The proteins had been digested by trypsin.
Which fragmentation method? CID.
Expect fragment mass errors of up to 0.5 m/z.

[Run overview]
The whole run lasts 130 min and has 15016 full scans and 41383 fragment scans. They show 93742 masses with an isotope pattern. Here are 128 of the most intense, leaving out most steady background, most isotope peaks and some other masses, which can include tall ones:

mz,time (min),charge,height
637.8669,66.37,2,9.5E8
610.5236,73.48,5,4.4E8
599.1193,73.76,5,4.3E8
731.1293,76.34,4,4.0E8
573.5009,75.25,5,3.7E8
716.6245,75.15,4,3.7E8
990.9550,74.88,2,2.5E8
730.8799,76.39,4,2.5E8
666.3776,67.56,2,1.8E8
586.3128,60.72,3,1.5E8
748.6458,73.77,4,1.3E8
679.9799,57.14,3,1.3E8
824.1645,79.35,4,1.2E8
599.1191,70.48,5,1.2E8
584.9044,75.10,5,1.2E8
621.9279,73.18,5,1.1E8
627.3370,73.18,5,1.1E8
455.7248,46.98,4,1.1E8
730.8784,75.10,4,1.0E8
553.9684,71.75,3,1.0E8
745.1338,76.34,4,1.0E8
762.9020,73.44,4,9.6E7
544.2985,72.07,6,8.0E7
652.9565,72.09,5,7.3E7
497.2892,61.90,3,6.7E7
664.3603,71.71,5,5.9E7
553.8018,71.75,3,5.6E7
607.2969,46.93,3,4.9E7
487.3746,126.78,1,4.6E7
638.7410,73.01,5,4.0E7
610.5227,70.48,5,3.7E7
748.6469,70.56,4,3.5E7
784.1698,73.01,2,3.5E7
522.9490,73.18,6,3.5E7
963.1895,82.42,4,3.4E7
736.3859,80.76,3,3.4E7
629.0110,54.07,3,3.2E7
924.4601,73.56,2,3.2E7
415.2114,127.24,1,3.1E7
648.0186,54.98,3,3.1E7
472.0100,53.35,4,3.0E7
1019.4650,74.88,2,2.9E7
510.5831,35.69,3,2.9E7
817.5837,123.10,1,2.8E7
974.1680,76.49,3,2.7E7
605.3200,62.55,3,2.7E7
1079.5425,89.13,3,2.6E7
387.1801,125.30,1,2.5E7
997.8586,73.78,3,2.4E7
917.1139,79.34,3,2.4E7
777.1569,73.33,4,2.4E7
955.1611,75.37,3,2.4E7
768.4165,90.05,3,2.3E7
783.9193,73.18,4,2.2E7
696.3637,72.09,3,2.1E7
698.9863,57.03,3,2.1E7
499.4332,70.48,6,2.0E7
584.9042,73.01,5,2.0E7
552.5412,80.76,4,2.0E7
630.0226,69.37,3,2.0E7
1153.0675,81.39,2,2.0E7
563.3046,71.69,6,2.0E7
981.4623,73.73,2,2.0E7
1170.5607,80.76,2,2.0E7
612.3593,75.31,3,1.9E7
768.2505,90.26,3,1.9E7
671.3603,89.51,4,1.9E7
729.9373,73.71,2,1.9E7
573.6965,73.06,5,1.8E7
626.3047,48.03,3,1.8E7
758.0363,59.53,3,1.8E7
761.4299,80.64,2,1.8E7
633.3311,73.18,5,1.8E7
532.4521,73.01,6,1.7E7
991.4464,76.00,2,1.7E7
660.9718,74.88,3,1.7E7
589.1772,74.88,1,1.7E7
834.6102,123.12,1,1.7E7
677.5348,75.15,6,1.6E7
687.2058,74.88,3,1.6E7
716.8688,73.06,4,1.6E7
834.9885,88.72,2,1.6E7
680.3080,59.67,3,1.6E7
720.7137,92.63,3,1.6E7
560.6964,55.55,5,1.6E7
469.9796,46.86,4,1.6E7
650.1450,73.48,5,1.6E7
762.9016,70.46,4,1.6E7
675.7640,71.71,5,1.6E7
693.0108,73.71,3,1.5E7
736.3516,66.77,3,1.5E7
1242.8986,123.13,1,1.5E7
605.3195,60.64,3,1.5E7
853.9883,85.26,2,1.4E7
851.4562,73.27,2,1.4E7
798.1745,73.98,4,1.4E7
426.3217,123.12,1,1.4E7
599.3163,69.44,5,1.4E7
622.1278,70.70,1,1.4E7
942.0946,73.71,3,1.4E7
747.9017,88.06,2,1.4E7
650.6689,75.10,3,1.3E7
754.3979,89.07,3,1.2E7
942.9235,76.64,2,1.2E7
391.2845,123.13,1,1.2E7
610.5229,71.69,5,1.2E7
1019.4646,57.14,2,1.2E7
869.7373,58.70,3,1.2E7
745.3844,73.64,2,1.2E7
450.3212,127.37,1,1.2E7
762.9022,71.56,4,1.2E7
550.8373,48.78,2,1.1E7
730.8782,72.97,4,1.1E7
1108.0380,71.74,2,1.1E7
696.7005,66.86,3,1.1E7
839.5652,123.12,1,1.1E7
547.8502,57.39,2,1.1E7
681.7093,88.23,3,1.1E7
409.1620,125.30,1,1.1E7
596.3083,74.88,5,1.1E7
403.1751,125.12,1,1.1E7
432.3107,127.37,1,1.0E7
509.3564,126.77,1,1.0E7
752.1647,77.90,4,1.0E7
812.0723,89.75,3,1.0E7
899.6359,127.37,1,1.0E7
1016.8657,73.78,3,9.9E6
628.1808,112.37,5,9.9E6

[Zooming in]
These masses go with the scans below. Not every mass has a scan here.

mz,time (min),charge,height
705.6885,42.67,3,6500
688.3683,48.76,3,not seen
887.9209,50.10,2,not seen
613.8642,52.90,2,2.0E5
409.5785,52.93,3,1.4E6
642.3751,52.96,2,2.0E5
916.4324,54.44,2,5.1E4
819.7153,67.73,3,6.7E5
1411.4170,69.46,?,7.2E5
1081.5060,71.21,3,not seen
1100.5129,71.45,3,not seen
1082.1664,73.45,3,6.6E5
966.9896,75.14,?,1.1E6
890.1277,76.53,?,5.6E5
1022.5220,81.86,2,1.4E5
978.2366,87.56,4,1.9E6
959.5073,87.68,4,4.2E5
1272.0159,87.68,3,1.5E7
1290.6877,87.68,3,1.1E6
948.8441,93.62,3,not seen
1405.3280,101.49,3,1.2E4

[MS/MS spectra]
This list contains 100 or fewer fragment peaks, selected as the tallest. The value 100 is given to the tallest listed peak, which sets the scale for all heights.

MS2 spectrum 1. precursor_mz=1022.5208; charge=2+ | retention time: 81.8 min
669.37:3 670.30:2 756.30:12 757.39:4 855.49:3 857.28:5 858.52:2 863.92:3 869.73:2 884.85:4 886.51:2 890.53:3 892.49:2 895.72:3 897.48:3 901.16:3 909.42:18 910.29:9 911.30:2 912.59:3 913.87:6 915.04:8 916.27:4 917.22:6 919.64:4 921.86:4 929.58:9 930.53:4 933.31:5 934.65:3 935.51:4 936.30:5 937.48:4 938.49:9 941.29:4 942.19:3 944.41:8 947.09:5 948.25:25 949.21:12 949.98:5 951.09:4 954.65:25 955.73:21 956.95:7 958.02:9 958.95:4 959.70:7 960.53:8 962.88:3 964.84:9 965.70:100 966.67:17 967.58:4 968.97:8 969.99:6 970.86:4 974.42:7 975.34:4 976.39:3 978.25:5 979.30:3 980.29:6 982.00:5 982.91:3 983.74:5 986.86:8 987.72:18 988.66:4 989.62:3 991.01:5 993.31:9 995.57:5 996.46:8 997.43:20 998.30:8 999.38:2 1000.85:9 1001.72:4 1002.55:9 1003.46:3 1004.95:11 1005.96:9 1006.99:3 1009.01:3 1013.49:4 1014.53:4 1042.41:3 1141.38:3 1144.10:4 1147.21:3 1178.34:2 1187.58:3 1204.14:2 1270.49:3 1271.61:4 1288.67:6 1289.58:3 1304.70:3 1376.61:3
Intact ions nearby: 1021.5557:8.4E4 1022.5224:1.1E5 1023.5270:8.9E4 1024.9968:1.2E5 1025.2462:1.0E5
Peptide call: [+57.0215]-SVQALIADFQGTPTFTYK
Certainty: very weak, 35%
Fragment assignments: 756.30 y6+, 1002.55 b9+, 1288.67 b12+, 757.39 y6+ 13C, 1271.61 b12-NH3+, 1289.58 b12+ 13C, 1003.46 b9+ 13C, 855.49 b8+, 669.37 b6+, 1187.58 b11+, 1304.70 y11+

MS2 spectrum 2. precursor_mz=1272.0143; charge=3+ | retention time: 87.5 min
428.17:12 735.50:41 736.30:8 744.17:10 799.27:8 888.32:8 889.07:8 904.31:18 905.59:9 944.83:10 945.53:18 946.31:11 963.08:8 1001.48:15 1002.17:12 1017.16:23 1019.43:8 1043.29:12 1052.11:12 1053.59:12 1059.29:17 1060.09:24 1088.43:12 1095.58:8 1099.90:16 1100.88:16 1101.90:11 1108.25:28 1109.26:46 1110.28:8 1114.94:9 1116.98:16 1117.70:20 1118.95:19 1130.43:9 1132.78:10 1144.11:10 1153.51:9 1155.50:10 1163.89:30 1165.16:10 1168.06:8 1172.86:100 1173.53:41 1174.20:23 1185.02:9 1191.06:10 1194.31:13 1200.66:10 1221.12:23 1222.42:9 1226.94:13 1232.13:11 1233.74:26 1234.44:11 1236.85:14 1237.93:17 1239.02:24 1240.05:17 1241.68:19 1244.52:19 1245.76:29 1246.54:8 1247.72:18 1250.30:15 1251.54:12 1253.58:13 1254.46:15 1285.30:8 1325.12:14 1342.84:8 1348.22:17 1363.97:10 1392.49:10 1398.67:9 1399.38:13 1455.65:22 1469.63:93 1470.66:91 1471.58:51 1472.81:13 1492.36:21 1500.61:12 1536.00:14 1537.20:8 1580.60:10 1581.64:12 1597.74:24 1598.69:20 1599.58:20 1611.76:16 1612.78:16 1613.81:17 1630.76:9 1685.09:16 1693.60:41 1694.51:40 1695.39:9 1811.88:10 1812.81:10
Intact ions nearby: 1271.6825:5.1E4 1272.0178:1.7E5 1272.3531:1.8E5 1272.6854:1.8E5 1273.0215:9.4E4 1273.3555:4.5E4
Peptide call: LLIHIPGQSQPSDLLYILDVQPQGGLLC[+57.0215]STQPSPK picked at isotope +1
Certainty: weak, 40%
Other candidates: LLIHIPGQSQ[+0.9840]PSDLLYILDVQPQGGLLC[+57.0215]STQPSPK - very weak, 25%; LLIHIPGQ[+0.9840]SQPSDLLYILDVQPQGGLLC[+57.0215]STQPSPK - very weak, 15%
Fragment assignments under the best match: 1172.86 b21++, 1469.63 y14+, 1470.66 y14+ 13C, 735.50 y14++, 1693.60 b31++, 1597.74 y15+, 1221.12 b22++, 1598.69 y15+ 13C, 1244.52 y12+, 904.31 y8+, 1059.29 b19++, 1001.48 b18++, 1253.58 b12-H2O+, 428.17 y4+, 1811.88 y17+, 1812.81 y17+ 13C, 1363.97 y25++, 744.17 y7+, 1398.67 b26++, 1130.43 y10+, 1285.30 b23++, 963.08 y18++, 1019.43 y19++, 799.27 y15++

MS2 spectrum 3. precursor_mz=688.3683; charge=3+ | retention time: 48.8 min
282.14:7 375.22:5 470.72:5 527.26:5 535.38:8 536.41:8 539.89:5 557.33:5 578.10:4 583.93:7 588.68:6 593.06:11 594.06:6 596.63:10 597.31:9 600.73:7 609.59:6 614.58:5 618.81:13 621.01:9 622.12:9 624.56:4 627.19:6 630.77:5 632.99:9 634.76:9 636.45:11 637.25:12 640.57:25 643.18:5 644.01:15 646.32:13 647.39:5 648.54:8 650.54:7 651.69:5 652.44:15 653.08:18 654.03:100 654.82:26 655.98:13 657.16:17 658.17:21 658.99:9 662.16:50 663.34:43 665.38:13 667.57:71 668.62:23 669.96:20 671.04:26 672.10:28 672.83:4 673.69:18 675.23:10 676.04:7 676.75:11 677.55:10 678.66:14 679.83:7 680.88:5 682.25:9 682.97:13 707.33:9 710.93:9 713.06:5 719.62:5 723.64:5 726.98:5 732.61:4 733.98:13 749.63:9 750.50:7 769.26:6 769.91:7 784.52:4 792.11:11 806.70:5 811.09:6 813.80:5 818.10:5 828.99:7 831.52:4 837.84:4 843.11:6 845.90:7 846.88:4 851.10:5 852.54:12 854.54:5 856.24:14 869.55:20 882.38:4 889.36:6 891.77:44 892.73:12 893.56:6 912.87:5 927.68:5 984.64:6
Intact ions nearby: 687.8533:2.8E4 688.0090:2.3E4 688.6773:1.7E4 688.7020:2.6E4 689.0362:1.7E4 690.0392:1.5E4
Peptide call: SH[+57.0215]AEDLGNLEGVKPAVLTR
Certainty: very weak, 30%
Other candidates: [+57.0215]-SHAEDLGNLEGVKPAVLTR - very weak, 20%
Fragment assignments under the best match: 891.77 y17++, 856.24 y16++, 733.98 y14++, 597.31 b5+, 282.14 b2+, 784.52 y7+

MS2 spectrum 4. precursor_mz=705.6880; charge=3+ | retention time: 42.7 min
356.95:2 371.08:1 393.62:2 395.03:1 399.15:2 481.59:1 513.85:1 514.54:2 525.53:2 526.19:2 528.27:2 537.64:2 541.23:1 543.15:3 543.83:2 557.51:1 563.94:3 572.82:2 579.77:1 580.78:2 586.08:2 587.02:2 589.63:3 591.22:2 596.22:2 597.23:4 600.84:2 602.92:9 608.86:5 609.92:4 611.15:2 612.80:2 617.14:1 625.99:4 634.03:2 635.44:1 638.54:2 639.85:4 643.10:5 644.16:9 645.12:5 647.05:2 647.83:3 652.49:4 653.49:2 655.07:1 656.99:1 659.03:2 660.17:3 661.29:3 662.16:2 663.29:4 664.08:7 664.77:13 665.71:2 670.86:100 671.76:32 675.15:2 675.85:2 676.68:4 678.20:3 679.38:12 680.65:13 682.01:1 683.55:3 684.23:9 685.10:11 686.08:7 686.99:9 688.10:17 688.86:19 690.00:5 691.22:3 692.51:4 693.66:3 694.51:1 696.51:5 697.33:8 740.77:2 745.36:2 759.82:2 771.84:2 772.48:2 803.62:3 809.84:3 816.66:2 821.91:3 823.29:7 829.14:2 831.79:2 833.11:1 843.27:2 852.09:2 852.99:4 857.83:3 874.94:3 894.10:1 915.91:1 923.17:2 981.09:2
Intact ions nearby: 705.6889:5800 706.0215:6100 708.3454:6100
Peptide call: GVEPKTEC[+57.0215]ERLAGTESPVR
Certainty: very weak, 30%
Fragment assignments: 688.10 y12++, 686.99 y18+++

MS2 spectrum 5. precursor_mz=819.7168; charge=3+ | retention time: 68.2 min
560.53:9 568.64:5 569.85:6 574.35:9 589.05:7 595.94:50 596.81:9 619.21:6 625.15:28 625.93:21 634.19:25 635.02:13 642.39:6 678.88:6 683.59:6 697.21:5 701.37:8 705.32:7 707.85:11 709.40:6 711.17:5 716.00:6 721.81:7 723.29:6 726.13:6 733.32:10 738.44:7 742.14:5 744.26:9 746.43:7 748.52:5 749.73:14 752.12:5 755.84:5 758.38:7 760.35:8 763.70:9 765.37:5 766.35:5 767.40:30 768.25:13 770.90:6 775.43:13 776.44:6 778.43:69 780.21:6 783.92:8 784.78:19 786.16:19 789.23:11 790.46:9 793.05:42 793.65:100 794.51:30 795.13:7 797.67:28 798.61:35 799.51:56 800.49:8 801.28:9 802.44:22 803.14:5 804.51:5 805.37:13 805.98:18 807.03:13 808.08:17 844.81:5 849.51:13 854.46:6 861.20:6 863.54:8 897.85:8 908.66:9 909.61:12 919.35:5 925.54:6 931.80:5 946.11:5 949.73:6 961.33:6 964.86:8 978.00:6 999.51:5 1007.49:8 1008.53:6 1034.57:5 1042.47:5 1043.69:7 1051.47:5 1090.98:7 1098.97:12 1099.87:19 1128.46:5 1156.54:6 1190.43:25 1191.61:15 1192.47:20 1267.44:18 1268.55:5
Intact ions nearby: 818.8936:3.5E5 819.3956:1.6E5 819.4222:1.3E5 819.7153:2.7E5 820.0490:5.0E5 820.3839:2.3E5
Peptide call: [+57.0215]-SQHVQVEEGSEPDAFWEALGGK
Certainty: very weak, 15%
Other candidates: SQH[+57.0215]VQVEEGSEPDAFWEALGGK - very weak, 10%; SQHVQVEE[+57.0215]GSEPDAFWEALGGK - very weak, 10%
Fragment assignments under the best match: 595.94 y11++, 1190.43 y11+, 634.19 b11++, 1267.44 b11+, 1191.61 y11+ 13C, 849.51 b15++, 1098.97 b19++, 574.35 y6+, 760.35 y7+, 1051.47 b9+, 1268.55 b11+ 13C

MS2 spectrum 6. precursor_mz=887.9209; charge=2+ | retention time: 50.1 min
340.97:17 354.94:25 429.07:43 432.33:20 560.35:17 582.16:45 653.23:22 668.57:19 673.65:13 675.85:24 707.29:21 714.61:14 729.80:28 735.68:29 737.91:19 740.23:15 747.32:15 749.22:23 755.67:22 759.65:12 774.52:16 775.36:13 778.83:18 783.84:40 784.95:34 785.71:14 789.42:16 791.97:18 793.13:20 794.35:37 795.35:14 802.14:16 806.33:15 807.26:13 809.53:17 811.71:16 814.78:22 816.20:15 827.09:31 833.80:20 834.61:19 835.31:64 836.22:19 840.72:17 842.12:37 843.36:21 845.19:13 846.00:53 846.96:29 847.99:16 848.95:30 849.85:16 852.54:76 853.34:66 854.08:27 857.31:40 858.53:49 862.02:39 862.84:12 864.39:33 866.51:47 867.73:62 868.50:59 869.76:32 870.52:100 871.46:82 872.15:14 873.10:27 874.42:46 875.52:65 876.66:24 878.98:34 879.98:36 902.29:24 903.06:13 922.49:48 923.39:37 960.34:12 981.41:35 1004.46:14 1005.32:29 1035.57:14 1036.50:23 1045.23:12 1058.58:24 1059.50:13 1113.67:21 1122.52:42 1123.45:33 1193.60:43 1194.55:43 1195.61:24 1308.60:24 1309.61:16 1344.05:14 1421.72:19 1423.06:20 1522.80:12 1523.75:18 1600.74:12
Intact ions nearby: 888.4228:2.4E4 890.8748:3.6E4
Peptide call: HDTLDASLQSFQQER
Certainty: very strong, 99%
Fragment assignments: 922.49 y7+, 582.16 b5+, 1193.60 y10+, 1122.52 y9+, 794.35 y6+, 981.41 b9+, 878.98 prec-H2O++, 1123.45 y9+ 13C, 1308.60 y11+, 653.23 b6+, 707.29 y5+, 432.33 y3+, 1421.72 y12+, 560.35 y4+, 1309.61 y11+ 13C, 740.23 b7+, 1035.57 y8+, 795.35 y6+ 13C, 1522.80 y13+, 1600.74 b14+

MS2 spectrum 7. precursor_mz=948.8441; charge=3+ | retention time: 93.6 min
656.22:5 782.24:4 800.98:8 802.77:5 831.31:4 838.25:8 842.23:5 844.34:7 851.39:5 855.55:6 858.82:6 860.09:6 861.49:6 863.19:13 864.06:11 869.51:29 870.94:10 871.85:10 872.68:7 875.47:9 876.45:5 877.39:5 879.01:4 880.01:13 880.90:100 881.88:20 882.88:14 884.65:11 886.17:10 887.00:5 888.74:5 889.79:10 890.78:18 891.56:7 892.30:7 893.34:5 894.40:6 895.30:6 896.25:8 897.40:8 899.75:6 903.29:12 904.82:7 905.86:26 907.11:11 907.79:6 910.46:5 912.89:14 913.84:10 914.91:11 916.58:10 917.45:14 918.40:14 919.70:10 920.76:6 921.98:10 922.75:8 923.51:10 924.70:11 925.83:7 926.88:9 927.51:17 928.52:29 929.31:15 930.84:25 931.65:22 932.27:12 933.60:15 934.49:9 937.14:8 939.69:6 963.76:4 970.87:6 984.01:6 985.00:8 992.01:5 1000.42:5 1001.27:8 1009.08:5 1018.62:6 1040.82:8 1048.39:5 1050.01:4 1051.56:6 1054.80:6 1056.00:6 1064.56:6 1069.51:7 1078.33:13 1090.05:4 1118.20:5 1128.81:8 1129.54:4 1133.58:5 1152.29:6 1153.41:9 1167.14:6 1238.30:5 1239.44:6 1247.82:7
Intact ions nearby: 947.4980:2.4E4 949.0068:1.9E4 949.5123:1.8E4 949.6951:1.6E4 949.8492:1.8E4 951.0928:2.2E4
Peptide call: C[+57.0215]LSQLQPLPQTLQAWALLQLDGPPR picked at isotope +1
Certainty: weak, 55%
Fragment assignments: 918.40 b16++, 923.51 b8-NH3+

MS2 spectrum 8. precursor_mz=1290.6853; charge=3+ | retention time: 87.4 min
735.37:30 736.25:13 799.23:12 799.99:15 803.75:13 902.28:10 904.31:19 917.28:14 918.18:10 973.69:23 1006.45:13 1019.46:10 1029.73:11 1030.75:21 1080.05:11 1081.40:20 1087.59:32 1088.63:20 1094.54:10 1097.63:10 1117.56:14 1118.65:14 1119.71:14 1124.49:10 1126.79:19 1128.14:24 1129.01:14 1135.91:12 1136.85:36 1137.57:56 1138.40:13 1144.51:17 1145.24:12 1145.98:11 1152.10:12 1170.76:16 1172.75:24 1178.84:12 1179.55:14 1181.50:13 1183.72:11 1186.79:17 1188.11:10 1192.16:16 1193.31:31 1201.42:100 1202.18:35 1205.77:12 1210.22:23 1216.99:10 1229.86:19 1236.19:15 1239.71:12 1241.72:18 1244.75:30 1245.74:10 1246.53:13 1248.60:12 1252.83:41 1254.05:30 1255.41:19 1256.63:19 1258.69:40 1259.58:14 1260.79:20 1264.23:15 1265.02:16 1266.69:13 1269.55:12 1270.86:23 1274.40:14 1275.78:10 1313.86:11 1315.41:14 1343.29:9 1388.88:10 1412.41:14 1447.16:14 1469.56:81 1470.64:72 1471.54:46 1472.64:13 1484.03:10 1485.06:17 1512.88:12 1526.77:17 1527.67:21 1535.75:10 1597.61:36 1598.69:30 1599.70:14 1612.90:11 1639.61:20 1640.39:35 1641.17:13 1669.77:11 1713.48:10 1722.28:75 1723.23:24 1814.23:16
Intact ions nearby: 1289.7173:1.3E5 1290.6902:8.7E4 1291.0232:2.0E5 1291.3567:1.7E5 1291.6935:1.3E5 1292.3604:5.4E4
Peptide call: LLIH[+57.0215]IPGQSQPSDLLYILDVQPQGGLLC[+57.0215]STQPSPK
Certainty: very weak, 15%
Other candidates: [+57.0215]-LLIHIPGQSQPSDLLYILDVQPQGGLLC[+57.0215]STQPSPK - very weak, 15%
Fragment assignments under the best match: 1201.42 b21++, 1469.56 y14+, 1722.28 b31++, 1470.64 y14+ 13C, 1137.57 b20++, 1252.83 y34+++, 1597.61 y15+, 1087.59 b19++, 1598.69 y15+ 13C, 1244.75 y12+, 973.69 b17++, 904.31 y8+, 1144.51 b10+, 1313.86 b23++, 1669.77 b15+, 1019.46 y19++, 1484.03 b27++, 1245.74 y12+ 13C

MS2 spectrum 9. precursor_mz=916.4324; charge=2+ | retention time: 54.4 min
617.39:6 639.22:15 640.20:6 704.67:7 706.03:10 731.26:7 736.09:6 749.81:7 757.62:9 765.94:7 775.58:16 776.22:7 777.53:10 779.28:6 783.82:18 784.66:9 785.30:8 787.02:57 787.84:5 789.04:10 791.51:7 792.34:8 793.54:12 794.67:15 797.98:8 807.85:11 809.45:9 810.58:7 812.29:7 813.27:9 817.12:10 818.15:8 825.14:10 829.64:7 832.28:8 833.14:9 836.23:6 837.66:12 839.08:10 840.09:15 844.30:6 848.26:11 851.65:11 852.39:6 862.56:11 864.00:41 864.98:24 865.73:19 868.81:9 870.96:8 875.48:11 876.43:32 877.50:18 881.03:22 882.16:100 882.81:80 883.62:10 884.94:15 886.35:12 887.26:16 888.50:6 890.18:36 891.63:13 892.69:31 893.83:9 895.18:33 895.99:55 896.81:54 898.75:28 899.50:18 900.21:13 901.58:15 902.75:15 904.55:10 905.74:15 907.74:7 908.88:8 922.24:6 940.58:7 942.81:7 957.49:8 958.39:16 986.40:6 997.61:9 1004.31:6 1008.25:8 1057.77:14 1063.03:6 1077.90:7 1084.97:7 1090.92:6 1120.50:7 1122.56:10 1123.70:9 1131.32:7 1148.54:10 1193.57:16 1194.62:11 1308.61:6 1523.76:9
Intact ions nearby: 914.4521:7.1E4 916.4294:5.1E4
Peptide call: [+57.0215]-HDTLDASLQSFQQER
Certainty: very weak, 20%
Other candidates: H[+57.0215]DTLDASLQSFQQER - very weak, 10%
Fragment assignments under the best match: 1193.57 y10+, 639.22 b5+, 1194.62 y10+ 13C, 1122.56 y9+, 1123.70 y9+ 13C, 779.28 b7-H2O+, 1308.61 y11+, 640.20 b5+ 13C

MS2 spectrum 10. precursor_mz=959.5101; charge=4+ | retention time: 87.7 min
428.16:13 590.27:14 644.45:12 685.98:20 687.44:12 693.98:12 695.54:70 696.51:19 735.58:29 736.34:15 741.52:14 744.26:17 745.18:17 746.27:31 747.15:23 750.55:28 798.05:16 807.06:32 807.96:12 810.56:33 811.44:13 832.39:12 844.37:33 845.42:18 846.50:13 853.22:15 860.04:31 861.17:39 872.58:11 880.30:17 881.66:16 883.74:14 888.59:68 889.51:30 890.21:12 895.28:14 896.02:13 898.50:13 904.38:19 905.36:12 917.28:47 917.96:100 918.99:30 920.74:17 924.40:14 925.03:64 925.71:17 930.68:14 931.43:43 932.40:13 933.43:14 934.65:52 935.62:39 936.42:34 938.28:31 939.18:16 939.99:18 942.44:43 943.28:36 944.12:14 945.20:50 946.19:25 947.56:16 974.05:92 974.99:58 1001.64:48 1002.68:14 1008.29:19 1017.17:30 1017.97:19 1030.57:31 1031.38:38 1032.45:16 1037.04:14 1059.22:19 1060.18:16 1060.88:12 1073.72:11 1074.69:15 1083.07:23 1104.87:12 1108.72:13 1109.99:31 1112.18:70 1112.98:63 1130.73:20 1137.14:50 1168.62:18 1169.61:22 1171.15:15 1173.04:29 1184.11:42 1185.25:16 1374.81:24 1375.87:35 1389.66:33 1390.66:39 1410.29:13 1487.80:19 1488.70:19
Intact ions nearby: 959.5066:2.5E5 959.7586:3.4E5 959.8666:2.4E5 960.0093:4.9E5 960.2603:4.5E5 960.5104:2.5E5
Peptide call: no peptide assigned

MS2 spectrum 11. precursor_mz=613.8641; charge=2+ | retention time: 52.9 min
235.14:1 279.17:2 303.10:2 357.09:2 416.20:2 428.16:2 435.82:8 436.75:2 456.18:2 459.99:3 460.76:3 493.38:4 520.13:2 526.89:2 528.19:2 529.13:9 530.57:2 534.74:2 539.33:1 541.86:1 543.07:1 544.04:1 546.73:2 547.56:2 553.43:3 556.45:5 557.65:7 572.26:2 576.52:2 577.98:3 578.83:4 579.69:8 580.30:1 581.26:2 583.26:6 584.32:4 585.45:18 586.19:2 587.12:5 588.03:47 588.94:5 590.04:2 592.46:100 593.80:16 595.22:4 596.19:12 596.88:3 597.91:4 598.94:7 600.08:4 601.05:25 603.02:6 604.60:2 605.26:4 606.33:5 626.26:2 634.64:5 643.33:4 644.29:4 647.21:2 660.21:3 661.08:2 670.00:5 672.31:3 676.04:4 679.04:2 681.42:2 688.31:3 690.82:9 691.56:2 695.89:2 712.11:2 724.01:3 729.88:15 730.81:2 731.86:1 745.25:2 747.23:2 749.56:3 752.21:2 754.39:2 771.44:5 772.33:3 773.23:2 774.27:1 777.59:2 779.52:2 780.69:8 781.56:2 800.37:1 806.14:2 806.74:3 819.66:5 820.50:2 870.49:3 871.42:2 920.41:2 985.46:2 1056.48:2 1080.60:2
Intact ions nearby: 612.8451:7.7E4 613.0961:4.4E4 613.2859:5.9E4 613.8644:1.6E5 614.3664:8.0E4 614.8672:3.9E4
Peptide call: GLADVQNLLRK
Certainty: strong, 90%
Fragment assignments: 585.45 y10++, 529.13 y4+ or y9++, 435.82 y7++, 771.44 y6+, 643.33 y5+, 870.49 y7+, 772.33 y6+ 13C, 871.42 y7+ 13C, 754.39 y6-NH3+

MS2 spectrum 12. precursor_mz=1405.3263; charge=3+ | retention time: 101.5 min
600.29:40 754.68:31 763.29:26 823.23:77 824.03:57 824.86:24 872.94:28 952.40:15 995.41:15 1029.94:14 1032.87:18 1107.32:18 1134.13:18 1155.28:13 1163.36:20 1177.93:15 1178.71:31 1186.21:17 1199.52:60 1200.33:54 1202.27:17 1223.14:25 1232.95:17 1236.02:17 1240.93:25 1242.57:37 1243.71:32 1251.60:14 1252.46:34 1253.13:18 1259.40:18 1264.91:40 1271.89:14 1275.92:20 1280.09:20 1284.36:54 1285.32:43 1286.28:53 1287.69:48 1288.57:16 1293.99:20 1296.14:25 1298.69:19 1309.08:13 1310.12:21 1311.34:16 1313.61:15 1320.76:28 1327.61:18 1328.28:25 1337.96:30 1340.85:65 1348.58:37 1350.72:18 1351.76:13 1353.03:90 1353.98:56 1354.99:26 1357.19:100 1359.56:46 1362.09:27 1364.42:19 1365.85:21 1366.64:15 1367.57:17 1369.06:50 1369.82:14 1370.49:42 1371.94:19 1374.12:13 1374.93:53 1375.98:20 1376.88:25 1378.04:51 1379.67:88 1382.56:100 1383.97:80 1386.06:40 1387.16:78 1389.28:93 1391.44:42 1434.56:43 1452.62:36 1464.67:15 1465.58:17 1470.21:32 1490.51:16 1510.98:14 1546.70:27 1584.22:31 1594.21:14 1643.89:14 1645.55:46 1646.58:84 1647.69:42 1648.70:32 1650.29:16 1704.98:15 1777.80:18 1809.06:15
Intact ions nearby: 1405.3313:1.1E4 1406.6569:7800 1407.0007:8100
Peptide call: LAINSDLC[+57.0215]C[+57.0215]SSQDLEFTLQC[+57.0215]LVPDFSPPIETPGFGER picked at isotope +1
Certainty: weak, 55%
Fragment assignments: 823.23 y15++, 1199.52 y11+, 1200.33 y11+ 13C, 1284.36 b22++, 1286.28 y12+, 1374.93 y24++, 1645.55 y15+, 600.29 y11++, 1178.71 b20++, 1584.22 y28++, 872.94 y16++, 763.29 y7+, 1134.13 b10+

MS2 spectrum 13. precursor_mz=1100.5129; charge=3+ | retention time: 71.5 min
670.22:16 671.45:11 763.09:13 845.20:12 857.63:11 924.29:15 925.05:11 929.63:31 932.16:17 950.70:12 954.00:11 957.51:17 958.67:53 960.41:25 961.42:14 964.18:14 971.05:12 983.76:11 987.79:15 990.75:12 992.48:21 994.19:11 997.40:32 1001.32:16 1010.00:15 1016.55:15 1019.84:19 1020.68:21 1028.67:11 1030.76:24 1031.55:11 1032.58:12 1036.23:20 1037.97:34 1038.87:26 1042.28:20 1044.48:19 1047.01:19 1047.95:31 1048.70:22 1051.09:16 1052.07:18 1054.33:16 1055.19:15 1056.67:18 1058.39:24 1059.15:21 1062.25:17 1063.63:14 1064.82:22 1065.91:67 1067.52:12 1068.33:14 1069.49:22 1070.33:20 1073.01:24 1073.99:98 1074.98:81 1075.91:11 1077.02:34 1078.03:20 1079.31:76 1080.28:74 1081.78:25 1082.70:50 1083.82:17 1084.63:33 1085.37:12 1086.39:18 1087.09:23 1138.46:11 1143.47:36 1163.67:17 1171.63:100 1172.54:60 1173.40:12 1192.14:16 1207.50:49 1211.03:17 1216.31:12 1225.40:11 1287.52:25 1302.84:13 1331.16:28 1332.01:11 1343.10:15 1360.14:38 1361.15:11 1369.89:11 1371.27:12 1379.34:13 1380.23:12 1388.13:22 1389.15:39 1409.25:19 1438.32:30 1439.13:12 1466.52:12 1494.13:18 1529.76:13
Peptide call: ALGALVDSC[+57.0215]APGLC[+57.0215]PD[+57.0215]WDSWDASKPVNNAR
Certainty: very weak, 10%
Other candidates: ALGALVDSC[+57.0215]APGLC[+57.0215]PDWD[+57.0215]SWDASKPVNNAR - very weak, 10%; ALGALVDSC[+57.0215]APGLC[+57.0215]PDWDSWD[+57.0215]ASKPVNNAR - very weak, 10%
Fragment assignments under the best match: 1171.63 y20++, 1037.97 y17++, 1077.02 y29+++, 1388.13 y24++, 1494.13 y26++, 670.22 y6+, 1529.76 y27++

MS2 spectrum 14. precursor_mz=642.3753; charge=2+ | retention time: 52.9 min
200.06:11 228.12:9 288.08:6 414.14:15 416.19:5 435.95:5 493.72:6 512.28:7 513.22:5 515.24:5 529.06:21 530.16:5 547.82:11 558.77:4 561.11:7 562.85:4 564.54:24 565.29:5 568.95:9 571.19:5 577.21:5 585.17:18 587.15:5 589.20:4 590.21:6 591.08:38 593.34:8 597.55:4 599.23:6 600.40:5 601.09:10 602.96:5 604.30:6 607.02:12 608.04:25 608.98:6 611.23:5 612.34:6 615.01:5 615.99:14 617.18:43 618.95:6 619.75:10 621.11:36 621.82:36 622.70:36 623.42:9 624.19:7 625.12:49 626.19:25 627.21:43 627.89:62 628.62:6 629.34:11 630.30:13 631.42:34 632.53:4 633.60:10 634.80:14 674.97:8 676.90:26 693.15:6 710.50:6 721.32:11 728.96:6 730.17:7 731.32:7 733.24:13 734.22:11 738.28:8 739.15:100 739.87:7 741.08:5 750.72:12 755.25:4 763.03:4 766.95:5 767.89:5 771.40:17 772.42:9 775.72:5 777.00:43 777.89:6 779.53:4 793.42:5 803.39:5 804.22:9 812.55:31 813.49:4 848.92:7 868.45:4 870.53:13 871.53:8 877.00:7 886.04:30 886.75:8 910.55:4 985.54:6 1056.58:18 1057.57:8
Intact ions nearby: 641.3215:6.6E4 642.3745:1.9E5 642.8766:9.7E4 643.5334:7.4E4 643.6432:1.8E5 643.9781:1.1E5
Peptide call: [+57.0215]-GLADVQNLLRK
Certainty: very weak, 35%
Fragment assignments: 529.06 y9++, 1056.58 y9+, 771.40 y6+, 414.14 b4+, 870.53 y7+, 200.06 a2+, 633.60 prec-H2O++, 228.12 b2+, 772.42 y6+ 13C, 738.28 b7-NH3+, 1057.57 y9+ 13C, 871.53 y7+ 13C, 512.28 y4-NH3+, 985.54 y8+, 416.19 y3+, 868.45 b8+, 755.25 b7+

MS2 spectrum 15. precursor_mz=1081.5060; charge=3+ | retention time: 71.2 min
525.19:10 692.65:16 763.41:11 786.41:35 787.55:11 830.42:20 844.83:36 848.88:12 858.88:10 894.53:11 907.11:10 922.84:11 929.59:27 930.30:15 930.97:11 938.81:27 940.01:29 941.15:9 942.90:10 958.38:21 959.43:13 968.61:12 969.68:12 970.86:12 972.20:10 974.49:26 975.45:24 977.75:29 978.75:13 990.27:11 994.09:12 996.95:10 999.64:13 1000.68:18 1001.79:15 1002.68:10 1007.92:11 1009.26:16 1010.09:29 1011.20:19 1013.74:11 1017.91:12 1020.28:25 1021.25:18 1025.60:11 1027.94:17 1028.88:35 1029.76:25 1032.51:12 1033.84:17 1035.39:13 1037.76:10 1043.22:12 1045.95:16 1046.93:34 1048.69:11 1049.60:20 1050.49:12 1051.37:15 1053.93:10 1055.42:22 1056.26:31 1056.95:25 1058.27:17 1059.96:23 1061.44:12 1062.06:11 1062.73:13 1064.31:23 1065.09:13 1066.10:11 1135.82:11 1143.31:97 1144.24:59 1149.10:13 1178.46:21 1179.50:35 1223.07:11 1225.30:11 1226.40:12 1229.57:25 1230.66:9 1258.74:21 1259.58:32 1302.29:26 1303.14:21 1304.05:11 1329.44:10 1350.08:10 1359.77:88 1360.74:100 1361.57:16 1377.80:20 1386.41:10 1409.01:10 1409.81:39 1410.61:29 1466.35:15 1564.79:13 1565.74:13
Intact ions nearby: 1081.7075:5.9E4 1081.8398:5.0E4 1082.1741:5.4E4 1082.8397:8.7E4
Peptide call: ALGALVDSC[+57.0215]APGLC[+57.0215]PDWDSWDASKPVNNAR
Certainty: strong, 90%
Fragment assignments: 1143.31 y20++, 1359.77 y24++, 1179.50 b22++, 786.41 y21+++, 929.59 y16++, 1302.29 y23++, 1055.42 b11+, 1178.46 y21++, 958.38 b10+, 1258.74 y22++, 959.43 b10+ 13C, 1223.07 b23++, 525.19 b6+

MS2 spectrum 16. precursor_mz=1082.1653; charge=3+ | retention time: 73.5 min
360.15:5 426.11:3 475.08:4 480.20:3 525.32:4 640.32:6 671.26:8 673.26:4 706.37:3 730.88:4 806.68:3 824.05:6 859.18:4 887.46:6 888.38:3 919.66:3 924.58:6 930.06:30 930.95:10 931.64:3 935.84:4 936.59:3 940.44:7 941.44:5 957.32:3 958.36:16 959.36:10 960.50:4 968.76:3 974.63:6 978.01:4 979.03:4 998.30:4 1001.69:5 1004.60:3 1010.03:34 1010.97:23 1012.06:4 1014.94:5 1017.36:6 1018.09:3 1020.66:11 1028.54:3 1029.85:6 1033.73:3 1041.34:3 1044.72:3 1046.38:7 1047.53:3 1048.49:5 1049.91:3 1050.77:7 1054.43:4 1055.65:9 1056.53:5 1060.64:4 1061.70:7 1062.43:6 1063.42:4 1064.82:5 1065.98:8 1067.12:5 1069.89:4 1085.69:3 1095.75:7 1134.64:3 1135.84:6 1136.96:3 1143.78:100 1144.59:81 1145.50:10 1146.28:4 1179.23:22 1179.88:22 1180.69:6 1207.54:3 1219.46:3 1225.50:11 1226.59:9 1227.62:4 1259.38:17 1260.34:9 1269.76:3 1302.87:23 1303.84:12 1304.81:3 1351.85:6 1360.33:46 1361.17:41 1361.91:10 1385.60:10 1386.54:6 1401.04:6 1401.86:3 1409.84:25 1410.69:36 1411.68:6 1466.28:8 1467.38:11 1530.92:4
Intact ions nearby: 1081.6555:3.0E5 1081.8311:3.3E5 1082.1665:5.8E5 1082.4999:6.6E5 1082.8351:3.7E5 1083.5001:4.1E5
Peptide call: ALGALVDSC[+57.0215]APGLC[+57.0215]PDWDSWDASKPVN[+0.9840]NAR picked at isotope +1
Certainty: moderate, 70%
Other candidates: ALGALVDSC[+57.0215]APGLC[+57.0215]PDWDSWDASKPVNN[+0.9840]AR picked at isotope +1 - very weak, 15%
Fragment assignments under the best match: 1143.78 y20++ or b21++, 1360.33 y24++, 1010.03 y17++, 930.06 y16++, 1409.84 y25++, 1302.87 y23++, 1179.88 b22++, 1179.23 y21++, 1259.38 y22++, 958.36 b10+, 1225.50 b13+, 1020.66 y28+++, 959.36 b10+ 13C, 1385.60 b14+, 1226.59 b13+ 13C, 671.26 y6+, 1466.28 y26++, 1386.54 b14+ 13C, 887.46 b9+, 640.32 b7+, 360.15 y3+, 525.32 b6+, 475.08 y4+, 1054.43 y10-H2O+, 957.32 y9+, 426.11 b5+, 888.38 b9+ 13C, 1207.54 b13-H2O+

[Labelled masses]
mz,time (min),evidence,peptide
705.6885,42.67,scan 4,GVEPKTEC[+57.0215]ERLAGTESPVR (only a guess)
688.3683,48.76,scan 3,SH[+57.0215]AEDLGNLEGVKPAVLTR (only a guess)
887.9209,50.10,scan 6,HDTLDASLQSFQQER
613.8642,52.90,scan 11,GLADVQNLLRK
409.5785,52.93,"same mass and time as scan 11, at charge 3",GLADVQNLLRK
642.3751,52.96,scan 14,[+57.0215]-GLADVQNLLRK (only a guess)
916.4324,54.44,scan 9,[+57.0215]-HDTLDASLQSFQQER (only a guess)
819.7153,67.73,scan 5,[+57.0215]-SQHVQVEEGSEPDAFWEALGGK (only a guess)
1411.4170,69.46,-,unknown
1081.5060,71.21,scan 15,ALGALVDSC[+57.0215]APGLC[+57.0215]PDWDSWDASKPVNNAR
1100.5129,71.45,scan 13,ALGALVDSC[+57.0215]APGLC[+57.0215]PD[+57.0215]WDSWDASKPVNNAR (only a guess)
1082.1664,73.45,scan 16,ALGALVDSC[+57.0215]APGLC[+57.0215]PDWDSWDASKPVN[+0.9840]NAR picked at isotope +1 (uncertain)
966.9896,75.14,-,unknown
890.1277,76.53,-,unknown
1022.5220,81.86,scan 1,[+57.0215]-SVQALIADFQGTPTFTYK (only a guess)
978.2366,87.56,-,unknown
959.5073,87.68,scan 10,unknown
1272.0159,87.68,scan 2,LLIHIPGQSQPSDLLYILDVQPQGGLLC[+57.0215]STQPSPK picked at isotope +1 (modification uncertain)
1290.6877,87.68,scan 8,LLIH[+57.0215]IPGQSQPSDLLYILDVQPQGGLLC[+57.0215]STQPSPK (only a guess)
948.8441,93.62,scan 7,C[+57.0215]LSQLQPLPQTLQAWALLQLDGPPR picked at isotope +1 (uncertain)
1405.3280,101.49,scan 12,LAINSDLC[+57.0215]C[+57.0215]SSQDLEFTLQC[+57.0215]LVPDFSPPIETPGFGER picked at isotope +1 (uncertain)